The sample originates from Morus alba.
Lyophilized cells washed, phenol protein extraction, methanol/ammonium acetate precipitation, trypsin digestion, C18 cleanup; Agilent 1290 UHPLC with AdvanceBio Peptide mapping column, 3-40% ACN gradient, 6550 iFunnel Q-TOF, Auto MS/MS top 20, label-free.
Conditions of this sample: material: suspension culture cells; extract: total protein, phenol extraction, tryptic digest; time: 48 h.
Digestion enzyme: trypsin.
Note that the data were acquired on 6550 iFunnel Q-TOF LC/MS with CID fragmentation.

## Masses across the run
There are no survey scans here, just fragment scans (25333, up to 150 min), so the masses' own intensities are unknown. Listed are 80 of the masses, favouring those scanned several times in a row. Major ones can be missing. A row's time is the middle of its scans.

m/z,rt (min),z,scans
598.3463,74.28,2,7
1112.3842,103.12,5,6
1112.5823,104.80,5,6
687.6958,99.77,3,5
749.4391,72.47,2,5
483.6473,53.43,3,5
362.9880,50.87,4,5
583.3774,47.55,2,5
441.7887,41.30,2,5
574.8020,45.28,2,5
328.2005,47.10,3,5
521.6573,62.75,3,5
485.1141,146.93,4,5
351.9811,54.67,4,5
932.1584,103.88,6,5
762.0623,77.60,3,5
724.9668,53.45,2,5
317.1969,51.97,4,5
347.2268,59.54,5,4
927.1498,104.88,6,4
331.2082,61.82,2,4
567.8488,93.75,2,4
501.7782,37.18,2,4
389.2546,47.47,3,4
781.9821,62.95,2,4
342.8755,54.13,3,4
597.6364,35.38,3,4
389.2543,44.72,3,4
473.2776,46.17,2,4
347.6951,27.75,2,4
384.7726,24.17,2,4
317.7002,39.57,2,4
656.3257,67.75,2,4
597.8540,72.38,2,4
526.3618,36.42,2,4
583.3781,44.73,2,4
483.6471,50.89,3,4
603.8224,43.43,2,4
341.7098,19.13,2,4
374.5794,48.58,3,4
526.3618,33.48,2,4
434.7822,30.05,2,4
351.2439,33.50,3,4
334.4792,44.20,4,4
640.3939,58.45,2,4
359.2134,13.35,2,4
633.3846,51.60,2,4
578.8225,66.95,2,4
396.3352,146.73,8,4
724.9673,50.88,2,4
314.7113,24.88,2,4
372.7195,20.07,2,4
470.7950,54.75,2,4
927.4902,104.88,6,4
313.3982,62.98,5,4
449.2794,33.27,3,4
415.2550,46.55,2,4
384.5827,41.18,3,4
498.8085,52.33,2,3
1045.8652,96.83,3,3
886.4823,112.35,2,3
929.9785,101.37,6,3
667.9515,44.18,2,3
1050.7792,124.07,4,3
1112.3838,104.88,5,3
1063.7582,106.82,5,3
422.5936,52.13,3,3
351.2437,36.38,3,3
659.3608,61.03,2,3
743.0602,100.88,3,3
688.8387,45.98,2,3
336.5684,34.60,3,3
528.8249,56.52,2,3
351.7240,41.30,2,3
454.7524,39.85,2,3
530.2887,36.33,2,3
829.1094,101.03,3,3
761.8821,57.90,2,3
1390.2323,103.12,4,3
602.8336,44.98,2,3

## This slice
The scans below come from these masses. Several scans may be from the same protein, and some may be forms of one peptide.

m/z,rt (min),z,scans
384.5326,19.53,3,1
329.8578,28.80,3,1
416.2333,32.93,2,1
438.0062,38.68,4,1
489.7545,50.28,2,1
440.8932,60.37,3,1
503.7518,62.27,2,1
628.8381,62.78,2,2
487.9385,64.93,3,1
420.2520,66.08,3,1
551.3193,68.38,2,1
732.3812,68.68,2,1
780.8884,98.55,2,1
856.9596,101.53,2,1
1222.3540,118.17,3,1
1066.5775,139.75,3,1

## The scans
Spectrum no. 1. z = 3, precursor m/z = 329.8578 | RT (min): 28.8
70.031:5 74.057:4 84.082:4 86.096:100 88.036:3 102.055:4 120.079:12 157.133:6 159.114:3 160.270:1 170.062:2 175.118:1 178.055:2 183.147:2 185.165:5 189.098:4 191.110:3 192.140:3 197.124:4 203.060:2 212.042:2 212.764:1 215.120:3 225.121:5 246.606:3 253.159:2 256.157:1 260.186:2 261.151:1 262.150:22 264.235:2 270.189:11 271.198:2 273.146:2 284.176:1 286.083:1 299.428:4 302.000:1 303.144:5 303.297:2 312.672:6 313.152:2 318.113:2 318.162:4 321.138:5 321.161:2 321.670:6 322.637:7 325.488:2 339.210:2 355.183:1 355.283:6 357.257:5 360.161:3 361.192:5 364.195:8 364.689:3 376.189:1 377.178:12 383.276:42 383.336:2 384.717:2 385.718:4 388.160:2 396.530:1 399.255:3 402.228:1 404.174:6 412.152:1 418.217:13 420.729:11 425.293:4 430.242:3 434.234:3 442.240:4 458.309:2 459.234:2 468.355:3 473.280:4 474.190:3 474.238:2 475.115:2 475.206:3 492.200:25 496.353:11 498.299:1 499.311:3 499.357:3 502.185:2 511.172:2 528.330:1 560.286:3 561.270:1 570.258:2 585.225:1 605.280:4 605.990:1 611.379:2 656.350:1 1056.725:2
Peak identities:
mz,ion
175.118,y(1) +R
262.150,y(2) +S
377.178,y(3) +D
492.200,y(4) +D
246.606,y(4) 2+
605.280,y(5) +L
303.144,y(5) 2+
270.189,b(2) +RL
383.276,b(3) +L
192.140,b(3) 2+
496.353,b(4) +L
611.379,b(5) +D
474.190,y(4)-H2O
253.159,b(2)-NH3
355.283,a(3)
86.096,immonium L/I
Putative IDs:
1. RLLLDDSR (99%)

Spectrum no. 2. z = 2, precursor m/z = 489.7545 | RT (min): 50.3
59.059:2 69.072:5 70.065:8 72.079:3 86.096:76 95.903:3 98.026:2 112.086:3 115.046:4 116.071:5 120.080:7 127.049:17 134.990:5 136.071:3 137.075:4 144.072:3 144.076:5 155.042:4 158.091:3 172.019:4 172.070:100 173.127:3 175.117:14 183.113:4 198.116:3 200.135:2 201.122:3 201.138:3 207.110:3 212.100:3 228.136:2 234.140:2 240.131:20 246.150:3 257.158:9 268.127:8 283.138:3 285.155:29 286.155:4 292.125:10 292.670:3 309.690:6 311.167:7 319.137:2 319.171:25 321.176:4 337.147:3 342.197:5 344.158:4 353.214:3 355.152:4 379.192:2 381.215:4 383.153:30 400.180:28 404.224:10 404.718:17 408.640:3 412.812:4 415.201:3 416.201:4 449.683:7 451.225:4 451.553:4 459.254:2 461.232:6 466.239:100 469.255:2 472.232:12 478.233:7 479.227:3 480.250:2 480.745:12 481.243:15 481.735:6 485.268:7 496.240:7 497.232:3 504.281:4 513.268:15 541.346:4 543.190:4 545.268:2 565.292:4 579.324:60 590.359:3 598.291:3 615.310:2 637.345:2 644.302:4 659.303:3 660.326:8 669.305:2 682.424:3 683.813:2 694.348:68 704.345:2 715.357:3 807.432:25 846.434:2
Peak identities:
mz,ion
175.117,y(1) +R
319.171,y(3) +SG
466.239,y(4) +F
579.324,y(5) +I
694.348,y(6) +D
807.432,y(7) +L
404.224,y(7) 2+
172.070,b(2) +GN
285.155,b(3) +L
400.180,b(4) +D
513.268,b(5) +I
660.326,b(6) +F
158.091,y(1)-NH3
155.042,b(2)-NH3
268.127,b(3)-NH3
383.153,b(4)-NH3
496.240,b(5)-NH3
144.076,a(2)
257.158,a(3)
485.268,a(5)
480.745,precursor-H2O 2+
481.243,precursor-NH3 2+
86.096,immonium L/I
112.086,immonium R-NH3
120.080,immonium F
Putative IDs:
1. GNLDIFSGR (99%)

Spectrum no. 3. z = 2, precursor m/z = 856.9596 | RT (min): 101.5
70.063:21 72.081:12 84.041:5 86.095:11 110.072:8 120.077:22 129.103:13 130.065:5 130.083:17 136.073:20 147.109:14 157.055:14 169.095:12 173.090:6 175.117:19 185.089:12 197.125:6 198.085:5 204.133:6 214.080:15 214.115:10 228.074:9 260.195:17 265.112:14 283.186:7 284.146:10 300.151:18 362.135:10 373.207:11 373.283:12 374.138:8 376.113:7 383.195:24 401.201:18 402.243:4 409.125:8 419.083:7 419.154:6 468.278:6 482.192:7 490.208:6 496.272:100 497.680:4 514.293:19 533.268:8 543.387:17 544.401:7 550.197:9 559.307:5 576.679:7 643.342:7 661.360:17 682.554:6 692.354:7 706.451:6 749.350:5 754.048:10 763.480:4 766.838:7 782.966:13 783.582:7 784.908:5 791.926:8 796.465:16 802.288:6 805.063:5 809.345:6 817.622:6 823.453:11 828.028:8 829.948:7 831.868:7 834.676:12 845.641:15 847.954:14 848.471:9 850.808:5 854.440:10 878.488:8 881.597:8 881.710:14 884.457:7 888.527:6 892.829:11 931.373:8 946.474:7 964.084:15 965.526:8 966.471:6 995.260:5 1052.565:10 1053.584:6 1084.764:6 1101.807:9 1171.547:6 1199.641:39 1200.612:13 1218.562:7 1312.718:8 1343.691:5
Peak identities:
mz,ion
260.195,y(2) +IK
373.283,y(3) +L
543.387,y(5) +GI
706.451,y(6) +Y
763.480,y(7) +G
878.488,y(8) +D
965.526,y(9) +S
1052.565,y(10) +S
1199.641,y(11) +F
1312.718,y(12) +L
401.201,b(4)
514.293,b(5) +L
661.360,b(6) +F
129.103,y(1)-H2O
383.195,b(4)-H2O
496.272,b(5)-H2O
643.342,b(6)-H2O
373.207,a(4)
847.954,precursor-H2O 2+
86.095,immonium L/I
136.073,immonium Y
Putative IDs:
1. ISAQ[Deamidated]LFSSDGYGILIK (90%)

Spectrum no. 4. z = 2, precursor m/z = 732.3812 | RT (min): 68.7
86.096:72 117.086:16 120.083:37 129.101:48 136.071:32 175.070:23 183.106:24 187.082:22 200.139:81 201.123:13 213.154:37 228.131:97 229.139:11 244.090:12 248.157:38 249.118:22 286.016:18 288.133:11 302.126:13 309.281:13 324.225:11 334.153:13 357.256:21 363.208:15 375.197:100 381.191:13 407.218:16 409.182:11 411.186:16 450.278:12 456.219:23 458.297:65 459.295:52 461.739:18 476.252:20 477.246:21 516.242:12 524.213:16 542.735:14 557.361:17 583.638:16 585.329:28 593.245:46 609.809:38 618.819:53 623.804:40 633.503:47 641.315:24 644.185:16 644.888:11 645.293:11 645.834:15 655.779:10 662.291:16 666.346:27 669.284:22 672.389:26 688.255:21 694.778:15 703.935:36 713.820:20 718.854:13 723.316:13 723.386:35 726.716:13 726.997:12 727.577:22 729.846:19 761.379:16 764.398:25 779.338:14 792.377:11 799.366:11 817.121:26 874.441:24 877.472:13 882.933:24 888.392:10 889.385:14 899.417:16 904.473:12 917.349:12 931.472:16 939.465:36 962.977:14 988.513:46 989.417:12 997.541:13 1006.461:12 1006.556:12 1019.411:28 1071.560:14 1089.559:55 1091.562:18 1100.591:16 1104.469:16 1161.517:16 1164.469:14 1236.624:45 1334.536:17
Peak identities:
mz,ion
248.157,y(2) +TK
458.297,y(4) +PL
557.361,y(5) +V
672.389,y(6) +D
988.513,y(9) +GC[Carbamidomethyl]V
1089.559,y(10) +T
1236.624,y(11) +F
618.819,y(11) 2+
228.131,b(2) +NL
375.197,b(3) +F
476.252,b(4) +T
792.377,b(7) +GC[Carbamidomethyl]V
1006.461,b(9) +DV
129.101,y(1)-H2O
1071.560,y(10)-H2O
609.809,y(11)-H2O 2+
666.346,y(12)-H2O 2+
516.242,b(5)-NH3
889.385,b(8)-H2O
200.139,a(2)
723.386,precursor-H2O 2+
86.096,immonium L/I
120.083,immonium F
Putative IDs:
1. NLFTGC[Carbamidomethyl]VDVPLTK (99%)

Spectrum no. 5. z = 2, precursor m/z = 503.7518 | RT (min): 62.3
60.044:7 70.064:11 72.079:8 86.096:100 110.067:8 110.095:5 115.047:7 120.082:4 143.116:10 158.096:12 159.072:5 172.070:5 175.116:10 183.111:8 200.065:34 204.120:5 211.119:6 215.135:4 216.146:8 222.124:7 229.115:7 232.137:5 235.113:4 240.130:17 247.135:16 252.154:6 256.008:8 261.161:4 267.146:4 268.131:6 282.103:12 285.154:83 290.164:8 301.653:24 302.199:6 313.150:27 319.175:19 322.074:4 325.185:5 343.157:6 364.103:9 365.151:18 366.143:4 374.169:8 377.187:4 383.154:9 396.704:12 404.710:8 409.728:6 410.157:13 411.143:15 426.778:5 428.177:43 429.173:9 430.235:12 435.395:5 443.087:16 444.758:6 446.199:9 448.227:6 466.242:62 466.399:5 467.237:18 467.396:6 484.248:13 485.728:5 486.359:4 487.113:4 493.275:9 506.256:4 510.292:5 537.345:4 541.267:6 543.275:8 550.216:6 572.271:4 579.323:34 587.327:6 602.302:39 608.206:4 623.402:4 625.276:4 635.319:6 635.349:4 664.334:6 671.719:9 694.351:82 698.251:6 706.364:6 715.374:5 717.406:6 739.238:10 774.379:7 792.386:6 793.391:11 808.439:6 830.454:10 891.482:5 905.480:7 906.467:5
Relative to scan 2, this peptide measures about 27.99 Da heavier. Recurring here: scan 2's y(1), y(3), y(4), y(5) and y(6). Moved by the same mass: scan 2's b(2) to 200.065, b(3) to 313.150, b(4) to 428.177, b(5) to 541.267.
Peak identities:
mz,ion
175.116,y(1) +R
232.137,y(2) +G
319.175,y(3) +S
466.242,y(4) +F
579.323,y(5) +I
290.164,y(5) 2+
694.351,y(6) +D
200.065,b(2) +[Formyl]-GN
313.150,b(3) +L
428.177,b(4) +D
541.267,b(5) +I
448.227,y(4)-H2O
411.143,b(4)-NH3
172.070,a(2)
285.154,a(3)
229.115,internal LD
261.161,internal IF
60.044,immonium S
86.096,immonium L/I
120.082,immonium F
Putative IDs:
1. [Formyl]-GNLDIFSGR (90%)

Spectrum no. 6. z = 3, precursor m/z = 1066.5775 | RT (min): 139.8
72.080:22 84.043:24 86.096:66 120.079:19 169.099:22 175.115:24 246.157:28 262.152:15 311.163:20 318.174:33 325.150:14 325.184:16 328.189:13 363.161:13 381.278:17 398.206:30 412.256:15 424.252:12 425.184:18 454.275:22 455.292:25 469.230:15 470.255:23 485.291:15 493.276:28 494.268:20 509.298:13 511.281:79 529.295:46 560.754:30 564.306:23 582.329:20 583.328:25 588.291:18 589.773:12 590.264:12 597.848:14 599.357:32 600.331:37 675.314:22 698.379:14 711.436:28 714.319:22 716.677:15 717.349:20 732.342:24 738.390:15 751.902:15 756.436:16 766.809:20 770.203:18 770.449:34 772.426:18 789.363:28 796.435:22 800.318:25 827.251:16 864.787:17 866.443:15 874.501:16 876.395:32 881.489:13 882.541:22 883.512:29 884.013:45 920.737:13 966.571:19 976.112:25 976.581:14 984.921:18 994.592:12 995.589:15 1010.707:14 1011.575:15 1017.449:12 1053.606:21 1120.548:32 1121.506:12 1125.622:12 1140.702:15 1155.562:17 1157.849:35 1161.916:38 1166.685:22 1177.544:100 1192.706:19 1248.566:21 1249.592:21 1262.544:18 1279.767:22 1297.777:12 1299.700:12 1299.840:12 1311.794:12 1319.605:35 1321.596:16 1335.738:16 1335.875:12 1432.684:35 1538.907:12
Peak identities:
mz,ion
175.115,y(1) +R
246.157,y(2) +A
588.291,y(5) +MNP
675.314,y(6) +S
732.342,y(7) +G
789.363,y(8) +G
876.395,y(9) +S
560.754,y(11) 2+ +PF
1177.544,y(12) +G
1248.566,y(13) +A
1319.605,y(14) +A
1432.684,y(15) +L
1299.700,y(27) 2+
529.295,b(6)
600.331,b(7) +A
881.489,b(10) +PIA
994.592,b(11) +I
1538.907,b(17)
714.319,y(7)-H2O
398.206,b(5)-H2O
511.281,b(6)-H2O
582.329,b(7)-H2O
976.581,b(11)-H2O
412.256,internal ANIL
72.080,immonium V
86.096,immonium L/I
120.079,immonium F
995.589,b(11) iso1
Putative IDs:
1. GSLGTIAPIAIGFIVGANILAAGPFSGGSMNPAR (90%)

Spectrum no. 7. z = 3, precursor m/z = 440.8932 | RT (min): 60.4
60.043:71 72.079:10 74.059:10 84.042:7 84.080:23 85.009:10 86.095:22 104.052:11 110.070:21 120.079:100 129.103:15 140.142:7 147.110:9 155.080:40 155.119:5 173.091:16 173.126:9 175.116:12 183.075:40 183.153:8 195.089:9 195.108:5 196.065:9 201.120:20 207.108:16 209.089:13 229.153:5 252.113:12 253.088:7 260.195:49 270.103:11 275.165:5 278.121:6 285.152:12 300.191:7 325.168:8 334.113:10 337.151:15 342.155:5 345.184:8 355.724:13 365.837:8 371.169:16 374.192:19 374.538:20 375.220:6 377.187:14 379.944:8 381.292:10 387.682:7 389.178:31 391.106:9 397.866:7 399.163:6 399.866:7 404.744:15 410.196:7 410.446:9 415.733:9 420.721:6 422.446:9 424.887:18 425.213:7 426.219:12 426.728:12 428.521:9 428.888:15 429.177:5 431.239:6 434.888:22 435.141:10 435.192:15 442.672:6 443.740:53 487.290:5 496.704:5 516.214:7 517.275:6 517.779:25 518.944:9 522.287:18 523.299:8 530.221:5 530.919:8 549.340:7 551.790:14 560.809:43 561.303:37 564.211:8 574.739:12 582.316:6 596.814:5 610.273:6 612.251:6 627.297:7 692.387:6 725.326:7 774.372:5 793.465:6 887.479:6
Peak identities:
mz,ion
147.110,y(1) +K
74.059,y(1) 2+
260.195,y(2) +I
375.220,y(3) +D
522.287,y(4) +F
692.387,y(6) +GI
443.740,y(8) 2+ +GH
517.275,y(9) 2+ +F
345.184,y(9) 3+
374.192,y(10) 3+ +S
435.192,b(4)
129.103,y(1)-H2O
551.790,y(10)-H2O 2+
183.075,b(2)-H2O
270.103,b(3)-H2O
173.091,a(2)
434.888,precursor-H2O 3+
342.155,internal FGH
60.043,immonium S
84.042,immonium E-H2O
84.080,immonium K-NH3
86.095,immonium L/I
110.070,immonium H
120.079,immonium F
Putative IDs:
1. EASFGHGIFDIK (99%)

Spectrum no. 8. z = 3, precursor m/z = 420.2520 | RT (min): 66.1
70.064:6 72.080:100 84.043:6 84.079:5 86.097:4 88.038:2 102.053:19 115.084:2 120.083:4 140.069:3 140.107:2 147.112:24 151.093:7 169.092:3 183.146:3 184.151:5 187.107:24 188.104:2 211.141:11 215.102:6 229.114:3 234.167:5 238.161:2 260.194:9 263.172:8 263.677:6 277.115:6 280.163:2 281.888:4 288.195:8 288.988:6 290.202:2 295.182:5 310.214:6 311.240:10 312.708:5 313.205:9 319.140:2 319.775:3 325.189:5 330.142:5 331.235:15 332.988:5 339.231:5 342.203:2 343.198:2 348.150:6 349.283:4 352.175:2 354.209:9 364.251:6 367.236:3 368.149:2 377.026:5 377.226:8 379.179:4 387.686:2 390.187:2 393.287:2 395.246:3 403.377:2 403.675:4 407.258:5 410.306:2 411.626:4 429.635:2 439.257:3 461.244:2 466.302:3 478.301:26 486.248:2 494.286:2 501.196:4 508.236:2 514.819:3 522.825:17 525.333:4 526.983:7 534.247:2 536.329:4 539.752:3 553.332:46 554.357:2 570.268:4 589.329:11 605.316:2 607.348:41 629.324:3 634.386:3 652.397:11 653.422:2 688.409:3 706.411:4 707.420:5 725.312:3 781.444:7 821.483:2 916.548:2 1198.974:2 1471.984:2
Peak identities:
mz,ion
147.112,y(1) +K
260.194,y(2) +L
331.235,y(3) +A
478.301,y(4) +F
607.348,y(5) +E
706.411,y(6) +V
916.548,y(8) +PI
522.825,y(9) 2+ +K
215.102,b(2) +DV
343.198,b(3) +K
553.332,b(5) +PI
652.397,b(6) +V
781.444,b(7) +E
589.329,y(5)-H2O
688.409,y(6)-H2O
325.189,b(3)-H2O
634.386,b(6)-H2O
88.038,a(1)
187.107,a(2)
310.214,internal PIV
342.203,internal IVE
439.257,internal PIVE
70.064,immonium P
72.080,immonium V
84.043,immonium E-H2O
86.097,immonium L/I
102.053,immonium E
120.083,immonium F
Putative IDs:
1. DVKPIVEFALK (99%)

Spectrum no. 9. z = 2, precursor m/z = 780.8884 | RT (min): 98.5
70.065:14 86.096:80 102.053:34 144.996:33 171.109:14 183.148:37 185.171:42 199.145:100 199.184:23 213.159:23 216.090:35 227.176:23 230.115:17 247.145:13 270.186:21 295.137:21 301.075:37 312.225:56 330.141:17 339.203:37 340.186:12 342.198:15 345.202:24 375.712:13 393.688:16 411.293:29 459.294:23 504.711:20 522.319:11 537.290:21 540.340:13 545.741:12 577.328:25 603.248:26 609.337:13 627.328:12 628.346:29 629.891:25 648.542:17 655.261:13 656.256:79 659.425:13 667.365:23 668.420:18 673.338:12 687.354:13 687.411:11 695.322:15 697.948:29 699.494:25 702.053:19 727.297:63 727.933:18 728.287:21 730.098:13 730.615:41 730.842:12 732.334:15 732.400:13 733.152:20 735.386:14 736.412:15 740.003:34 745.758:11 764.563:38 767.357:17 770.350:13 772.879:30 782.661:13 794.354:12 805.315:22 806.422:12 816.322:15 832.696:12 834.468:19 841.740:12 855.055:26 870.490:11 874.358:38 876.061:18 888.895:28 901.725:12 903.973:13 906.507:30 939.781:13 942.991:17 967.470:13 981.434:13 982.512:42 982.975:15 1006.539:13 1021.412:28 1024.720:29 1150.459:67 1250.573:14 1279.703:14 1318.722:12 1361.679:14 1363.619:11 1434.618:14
Peak identities:
mz,ion
656.256,y(5)
727.297,y(6) +A
874.358,y(7) +F
1021.412,y(8) +F
1150.459,y(9) +E
199.145,b(2) +VV
312.225,b(3) +L
411.293,b(4) +V
540.340,b(5) +E
687.411,b(6) +F
834.468,b(7) +F
522.319,b(5)-H2O
342.198,internal LVE
70.065,immonium P
86.096,immonium L/I
102.053,immonium E
Putative IDs:
1. VVLVEFFAPWC[Carbamidomethyl]GH (99%)

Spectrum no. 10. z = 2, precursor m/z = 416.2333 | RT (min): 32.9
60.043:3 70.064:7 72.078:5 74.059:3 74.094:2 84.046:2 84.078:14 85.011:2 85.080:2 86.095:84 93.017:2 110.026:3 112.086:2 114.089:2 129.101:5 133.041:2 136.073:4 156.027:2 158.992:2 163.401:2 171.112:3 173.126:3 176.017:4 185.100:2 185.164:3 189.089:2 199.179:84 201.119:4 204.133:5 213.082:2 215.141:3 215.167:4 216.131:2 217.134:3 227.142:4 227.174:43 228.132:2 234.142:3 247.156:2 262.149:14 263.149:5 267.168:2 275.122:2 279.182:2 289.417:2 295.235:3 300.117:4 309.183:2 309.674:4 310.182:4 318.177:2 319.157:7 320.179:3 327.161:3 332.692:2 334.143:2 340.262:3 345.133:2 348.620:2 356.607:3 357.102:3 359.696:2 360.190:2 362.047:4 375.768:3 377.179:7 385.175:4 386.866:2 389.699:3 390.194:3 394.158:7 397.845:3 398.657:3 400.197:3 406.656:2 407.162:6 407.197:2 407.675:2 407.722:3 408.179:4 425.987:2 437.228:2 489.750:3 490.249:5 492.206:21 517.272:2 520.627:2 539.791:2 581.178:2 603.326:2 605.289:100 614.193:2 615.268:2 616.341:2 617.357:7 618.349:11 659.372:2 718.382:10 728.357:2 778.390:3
Relative to scan 1, the neutral mass is about 156.10 Da lighter. Shared peaks include scan 1's y(2), y(3), y(4) and y(5). Shifted by that mass: scan 1's b(3) to 227.174 (b(2) here), b(4) to 340.262 (b(3) here).
Peak identities:
mz,ion
262.149,y(2) +SR
377.179,y(3) +D
492.206,y(4) +D
605.289,y(5) +L
718.382,y(6) +L
359.696,y(6) 2+
227.174,b(2) +LL
340.262,b(3) +L
199.179,a(2)
407.722,precursor-NH3 2+
60.043,immonium S
86.095,immonium L/I
112.086,immonium R-NH3
Putative IDs:
1. LLLDDSR (95%)

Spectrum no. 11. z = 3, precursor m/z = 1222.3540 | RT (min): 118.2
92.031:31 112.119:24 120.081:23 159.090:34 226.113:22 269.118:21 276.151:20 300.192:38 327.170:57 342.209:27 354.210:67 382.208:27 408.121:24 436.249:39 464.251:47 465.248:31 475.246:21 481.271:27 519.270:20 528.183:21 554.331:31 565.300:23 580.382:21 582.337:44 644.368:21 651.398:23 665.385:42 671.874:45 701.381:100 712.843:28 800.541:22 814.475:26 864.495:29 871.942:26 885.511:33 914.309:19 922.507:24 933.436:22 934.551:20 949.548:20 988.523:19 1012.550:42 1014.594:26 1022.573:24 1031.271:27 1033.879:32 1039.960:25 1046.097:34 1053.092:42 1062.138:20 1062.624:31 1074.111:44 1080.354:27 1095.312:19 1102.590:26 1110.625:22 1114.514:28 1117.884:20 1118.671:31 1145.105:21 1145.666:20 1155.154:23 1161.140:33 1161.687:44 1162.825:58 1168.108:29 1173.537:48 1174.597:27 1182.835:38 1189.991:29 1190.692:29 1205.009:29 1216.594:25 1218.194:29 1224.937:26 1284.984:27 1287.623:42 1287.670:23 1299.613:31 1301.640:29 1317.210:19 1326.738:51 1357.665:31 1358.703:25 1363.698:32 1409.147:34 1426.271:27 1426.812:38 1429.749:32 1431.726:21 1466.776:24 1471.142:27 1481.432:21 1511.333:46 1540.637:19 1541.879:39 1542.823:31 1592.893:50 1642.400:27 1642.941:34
Peak identities:
mz,ion
276.151,y(2) +EK
644.368,y(6)
701.381,y(7) +G
814.475,y(8) +I
885.511,y(9) +A
1287.670,y(12) +WSE
1358.703,y(13) +A
1429.749,y(14) +A
1542.823,y(15) +L
1592.893,y(31) 2+
1642.400,y(32) 2+ +V
382.208,b(4)
481.271,b(5) +V
1161.687,b(11)
1642.941,b(16)
1118.671,b(22) 2+
1426.271,b(28) 2+
1511.333,b(30) 2+ +IG
464.251,b(5)-NH3
565.300,b(6)-NH3
1053.092,b(21)-H2O 2+
1145.666,b(23)-NH3 2+
580.382,internal PQILK
159.090,immonium W
Putative IDs:
1. GPNLVTPQILKPDVIGPGVNILAAWSEAIGPTGLEK (90%)

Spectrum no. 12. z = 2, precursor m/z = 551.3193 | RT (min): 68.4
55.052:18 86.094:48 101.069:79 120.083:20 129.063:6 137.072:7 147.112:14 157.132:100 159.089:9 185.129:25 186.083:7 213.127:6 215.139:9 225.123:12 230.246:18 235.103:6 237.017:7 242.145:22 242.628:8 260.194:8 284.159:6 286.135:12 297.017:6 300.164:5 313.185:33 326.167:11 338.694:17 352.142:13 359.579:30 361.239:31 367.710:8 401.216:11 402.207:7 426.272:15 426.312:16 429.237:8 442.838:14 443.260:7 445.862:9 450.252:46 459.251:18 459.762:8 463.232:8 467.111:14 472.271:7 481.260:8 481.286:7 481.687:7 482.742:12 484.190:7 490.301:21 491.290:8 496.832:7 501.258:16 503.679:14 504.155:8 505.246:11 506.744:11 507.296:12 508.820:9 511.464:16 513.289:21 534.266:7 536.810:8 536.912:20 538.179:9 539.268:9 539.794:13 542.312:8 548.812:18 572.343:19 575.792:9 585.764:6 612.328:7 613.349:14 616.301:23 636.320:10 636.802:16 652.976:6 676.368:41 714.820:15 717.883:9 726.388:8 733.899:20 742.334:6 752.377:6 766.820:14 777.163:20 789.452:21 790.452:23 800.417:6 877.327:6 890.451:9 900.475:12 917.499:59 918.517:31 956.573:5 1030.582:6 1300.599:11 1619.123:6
Peak identities:
mz,ion
147.112,y(1) +K
260.194,y(2) +L
361.239,y(3) +T
676.368,y(5) +WE
789.452,y(6) +L
917.499,y(7) +Q
459.251,y(7) 2+
1030.582,y(8) +L
185.129,b(2) +AL
313.185,b(3) +Q
426.272,b(4) +L
472.271,y(4)-H2O
900.475,y(7)-NH3
450.252,y(7)-H2O 2+
507.296,y(8)-NH3 2+
157.132,a(2)
542.312,precursor-H2O 2+
86.094,immonium L/I
101.069,immonium Q
159.089,immonium W
Putative IDs:
1. ALQLWETLK (99%)

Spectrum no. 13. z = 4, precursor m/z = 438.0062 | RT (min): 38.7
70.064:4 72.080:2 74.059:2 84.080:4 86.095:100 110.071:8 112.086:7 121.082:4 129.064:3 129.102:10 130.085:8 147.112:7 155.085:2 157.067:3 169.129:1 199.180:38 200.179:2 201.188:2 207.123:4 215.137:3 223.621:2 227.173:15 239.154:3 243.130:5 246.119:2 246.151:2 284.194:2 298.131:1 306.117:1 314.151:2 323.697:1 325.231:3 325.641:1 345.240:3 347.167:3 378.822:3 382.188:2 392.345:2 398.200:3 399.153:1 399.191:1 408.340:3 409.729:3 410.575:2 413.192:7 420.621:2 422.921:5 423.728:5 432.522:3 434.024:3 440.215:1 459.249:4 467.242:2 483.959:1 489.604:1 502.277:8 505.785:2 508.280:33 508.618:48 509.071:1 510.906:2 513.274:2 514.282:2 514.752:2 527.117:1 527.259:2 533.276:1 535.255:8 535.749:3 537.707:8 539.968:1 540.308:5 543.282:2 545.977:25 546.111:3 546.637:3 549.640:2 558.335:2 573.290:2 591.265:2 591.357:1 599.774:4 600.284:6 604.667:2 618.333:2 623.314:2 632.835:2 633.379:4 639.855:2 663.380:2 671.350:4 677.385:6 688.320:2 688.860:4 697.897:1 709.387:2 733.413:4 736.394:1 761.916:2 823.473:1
Peak identities:
mz,ion
147.112,y(1) +K
74.059,y(1) 2+
677.385,y(7)
505.785,y(10) 2+ +PVH
633.379,y(12) 2+ +VR
697.897,y(13) 2+ +E
733.413,y(14) 2+ +A
761.916,y(15) 2+ +G
508.280,y(15) 3+
545.977,y(16) 3+ +L
227.173,b(2) +LL
284.194,b(3) +G
129.102,y(1)-H2O
130.085,y(1)-NH3
736.394,b(15)-H2O 2+
199.180,a(2)
129.064,internal GA
215.137,internal TL
70.064,immonium P
72.080,immonium V
84.080,immonium K-NH3
86.095,immonium L/I
110.071,immonium H
112.086,immonium R-NH3
508.618,y(15) 3+ iso1
Putative IDs:
1. LLGAEVRPVHSGTATLK (99%)

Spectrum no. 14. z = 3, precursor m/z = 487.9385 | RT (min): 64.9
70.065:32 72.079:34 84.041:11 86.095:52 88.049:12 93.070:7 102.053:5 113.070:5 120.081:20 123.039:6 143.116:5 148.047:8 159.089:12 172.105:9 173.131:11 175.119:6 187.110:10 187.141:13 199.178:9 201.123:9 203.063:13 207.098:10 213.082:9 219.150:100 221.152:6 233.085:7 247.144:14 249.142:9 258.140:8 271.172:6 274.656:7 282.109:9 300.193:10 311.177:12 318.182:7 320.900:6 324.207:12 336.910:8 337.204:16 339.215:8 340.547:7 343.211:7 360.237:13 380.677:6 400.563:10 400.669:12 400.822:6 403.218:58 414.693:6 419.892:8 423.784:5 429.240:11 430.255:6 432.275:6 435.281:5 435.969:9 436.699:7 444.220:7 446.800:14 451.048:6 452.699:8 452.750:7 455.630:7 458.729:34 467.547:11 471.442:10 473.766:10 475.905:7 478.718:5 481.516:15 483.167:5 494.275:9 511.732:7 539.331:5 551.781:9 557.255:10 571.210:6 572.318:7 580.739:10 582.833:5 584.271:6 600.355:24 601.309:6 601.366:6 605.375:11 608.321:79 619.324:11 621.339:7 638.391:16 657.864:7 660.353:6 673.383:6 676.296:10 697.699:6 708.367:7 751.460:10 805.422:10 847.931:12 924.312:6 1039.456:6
Peak identities:
mz,ion
175.119,y(1) +R
360.237,y(3) +GK
572.318,y(5) +PD
458.729,y(8) 2+ +AWS
551.781,y(10) 2+ +SV
608.321,y(11) 2+ +L
657.864,y(12) 2+ +V
247.144,b(2) +FV
343.211,y(3)-NH3
172.105,y(3)-NH3 2+
219.150,a(2)
300.193,internal VLS
70.065,immonium P
72.079,immonium V
86.095,immonium L/I
120.081,immonium F
159.089,immonium W
Putative IDs:
1. FVLSVAWSPDGKR (90%)

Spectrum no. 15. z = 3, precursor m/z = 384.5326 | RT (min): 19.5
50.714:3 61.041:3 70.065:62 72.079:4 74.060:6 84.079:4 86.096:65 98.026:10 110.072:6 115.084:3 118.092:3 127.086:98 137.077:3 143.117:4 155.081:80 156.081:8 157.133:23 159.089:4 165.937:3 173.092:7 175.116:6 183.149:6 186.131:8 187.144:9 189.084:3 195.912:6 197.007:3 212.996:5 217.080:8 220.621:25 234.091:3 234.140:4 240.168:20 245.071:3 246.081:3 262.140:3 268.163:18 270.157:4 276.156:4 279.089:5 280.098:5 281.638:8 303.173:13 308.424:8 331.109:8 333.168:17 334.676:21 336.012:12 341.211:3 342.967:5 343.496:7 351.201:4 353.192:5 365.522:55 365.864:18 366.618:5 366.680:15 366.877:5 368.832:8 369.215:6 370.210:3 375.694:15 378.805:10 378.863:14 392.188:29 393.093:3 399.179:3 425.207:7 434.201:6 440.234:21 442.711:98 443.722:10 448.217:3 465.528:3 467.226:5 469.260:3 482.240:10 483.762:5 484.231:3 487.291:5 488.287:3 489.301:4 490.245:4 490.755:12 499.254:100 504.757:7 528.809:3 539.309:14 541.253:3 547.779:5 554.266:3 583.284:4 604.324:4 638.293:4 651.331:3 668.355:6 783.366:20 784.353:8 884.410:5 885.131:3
Peak identities:
mz,ion
175.116,y(1) +R
303.173,y(2) +Q
440.234,y(3) +H
220.621,y(3) 2+
539.309,y(4) +V
270.157,y(4) 2+
668.355,y(5) +E
334.676,y(5) 2+
783.366,y(6) +D
392.188,y(6) 2+
884.410,y(7) +T
442.711,y(7) 2+
499.254,y(8) 2+ +I
547.779,y(9) 2+ +P
365.522,y(9) 3+
155.081,b(2) +GP
268.163,b(3) +I
369.215,b(4) +T
484.231,b(5) +D
425.207,b(8) 2+ +EVH
651.331,y(5)-NH3
434.201,y(7)-NH3 2+
490.245,y(8)-H2O 2+
351.201,b(4)-H2O
127.086,a(2)
240.168,a(3)
378.863,precursor-NH3 3+
189.084,internal TD-CO
217.080,internal TD
70.065,immonium P
72.079,immonium V
74.060,immonium T
86.096,immonium L/I
110.072,immonium H
Putative IDs:
1. GPITDEVHQR (99%)

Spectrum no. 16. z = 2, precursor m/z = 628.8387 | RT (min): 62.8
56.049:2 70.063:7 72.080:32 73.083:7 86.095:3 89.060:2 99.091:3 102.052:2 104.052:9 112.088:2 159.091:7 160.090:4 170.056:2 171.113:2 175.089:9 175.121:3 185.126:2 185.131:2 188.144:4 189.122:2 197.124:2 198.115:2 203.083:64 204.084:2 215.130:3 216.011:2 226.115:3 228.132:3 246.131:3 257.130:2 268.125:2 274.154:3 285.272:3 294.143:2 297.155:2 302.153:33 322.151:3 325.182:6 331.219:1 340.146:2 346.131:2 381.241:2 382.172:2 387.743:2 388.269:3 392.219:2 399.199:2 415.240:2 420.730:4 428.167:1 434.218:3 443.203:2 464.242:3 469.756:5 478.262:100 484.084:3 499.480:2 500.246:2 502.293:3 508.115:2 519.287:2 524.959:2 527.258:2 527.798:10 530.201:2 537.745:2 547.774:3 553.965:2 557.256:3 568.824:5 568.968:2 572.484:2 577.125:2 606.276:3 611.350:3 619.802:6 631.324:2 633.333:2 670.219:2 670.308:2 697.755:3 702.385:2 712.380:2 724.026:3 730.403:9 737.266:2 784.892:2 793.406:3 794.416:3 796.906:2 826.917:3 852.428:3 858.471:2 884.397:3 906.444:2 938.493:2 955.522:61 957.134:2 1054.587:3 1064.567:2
Peak identities:
mz,ion
175.121,y(1) +R
502.293,y(4) +DIV
730.403,y(6) +VE
858.471,y(7) +Q
955.522,y(8) +P
478.262,y(8) 2+
1054.587,y(9) +V
527.798,y(9) 2+
203.083,b(2) +MA
302.153,b(3) +V
399.199,b(4) +P
527.258,b(5) +Q
420.730,y(7)-H2O 2+
938.493,y(8)-NH3
469.756,y(8)-NH3 2+
519.287,y(9)-NH3 2+
175.089,a(2)
274.154,a(3)
171.113,internal AV
228.132,internal QV
70.063,immonium P
72.080,immonium V
86.095,immonium L/I
104.052,immonium M
112.088,immonium R-NH3
73.083,immonium V iso1
Putative IDs:
1. MAVPQVEDIVR (99%)

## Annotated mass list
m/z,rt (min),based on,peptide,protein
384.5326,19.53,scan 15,GPITDEVHQR,Lysosomal alpha-mannosidase (W9R0K3)
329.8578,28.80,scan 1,RLLLDDSR,Lysosomal alpha-mannosidase (W9R0K3)
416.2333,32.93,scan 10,LLLDDSR,Lysosomal alpha-mannosidase (W9R0K3)
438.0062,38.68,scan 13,LLGAEVRPVHSGTATLK,Tryptophan synthase (W9RBZ6)
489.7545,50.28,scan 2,GNLDIFSGR,PLAT domain-containing protein (W9RJ27)
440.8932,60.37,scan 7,EASFGHGIFDIK,Purple acid phosphatase (W9SFG9)
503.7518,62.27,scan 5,[Formyl]-GNLDIFSGR,PLAT domain-containing protein (W9RJ27)
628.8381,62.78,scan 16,MAVPQVEDIVR,Pyruvate dehydrogenase E1 component subunit beta (W9QLJ3)
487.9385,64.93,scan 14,FVLSVAWSPDGKR,WD repeat-containing protein 61 (W9QJV4)
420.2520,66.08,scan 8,DVKPIVEFALK,protein disulfide-isomerase (W9SCL0)
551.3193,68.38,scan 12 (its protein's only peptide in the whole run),ALQLWETLK,Membrane steroid-binding protein 2 (W9RWR8) (rests on one peptide)
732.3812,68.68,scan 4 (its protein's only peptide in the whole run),NLFTGC[Carbamidomethyl]VDVPLTK,"phosphoglycerate mutase (2,3-diphosphoglycerate-dependent) (W9S0M8) (rests on one peptide)"
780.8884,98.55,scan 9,VVLVEFFAPWC[Carbamidomethyl]GH,protein disulfide-isomerase (W9SCL0)
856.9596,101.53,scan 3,ISAQ[Deamidated]LFSSDGYGILIK,PLAT domain-containing protein (W9RJ27)
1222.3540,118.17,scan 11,GPNLVTPQILKPDVIGPGVNILAAWSEAIGPTGLEK,Subtilisin-like protease (W9R6D5)
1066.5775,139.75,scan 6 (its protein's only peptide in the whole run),GSLGTIAPIAIGFIVGANILAAGPFSGGSMNPAR,Aquaporin TIP2-1 (W9RUY9) (rests on one peptide)

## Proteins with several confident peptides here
- Scans 1, 10 and 15: 3 peptides of Lysosomal alpha-mannosidase (L484_008686, W9R0K3, Morus notabilis). These scans cover residues 560-569 and 693-700 of its 901 residues.
- Scans 2, 3 and 5: 2 peptides of PLAT domain-containing protein (L484_003952, W9RJ27, Morus notabilis). These scans cover residues 48-63 and 82-90 of its 190 residues.
- Scans 8 and 9: 2 peptides of protein disulfide-isomerase (L484_009835, W9SCL0, Morus notabilis). These scans cover residues 52-64 and 125-135 of its 439 residues.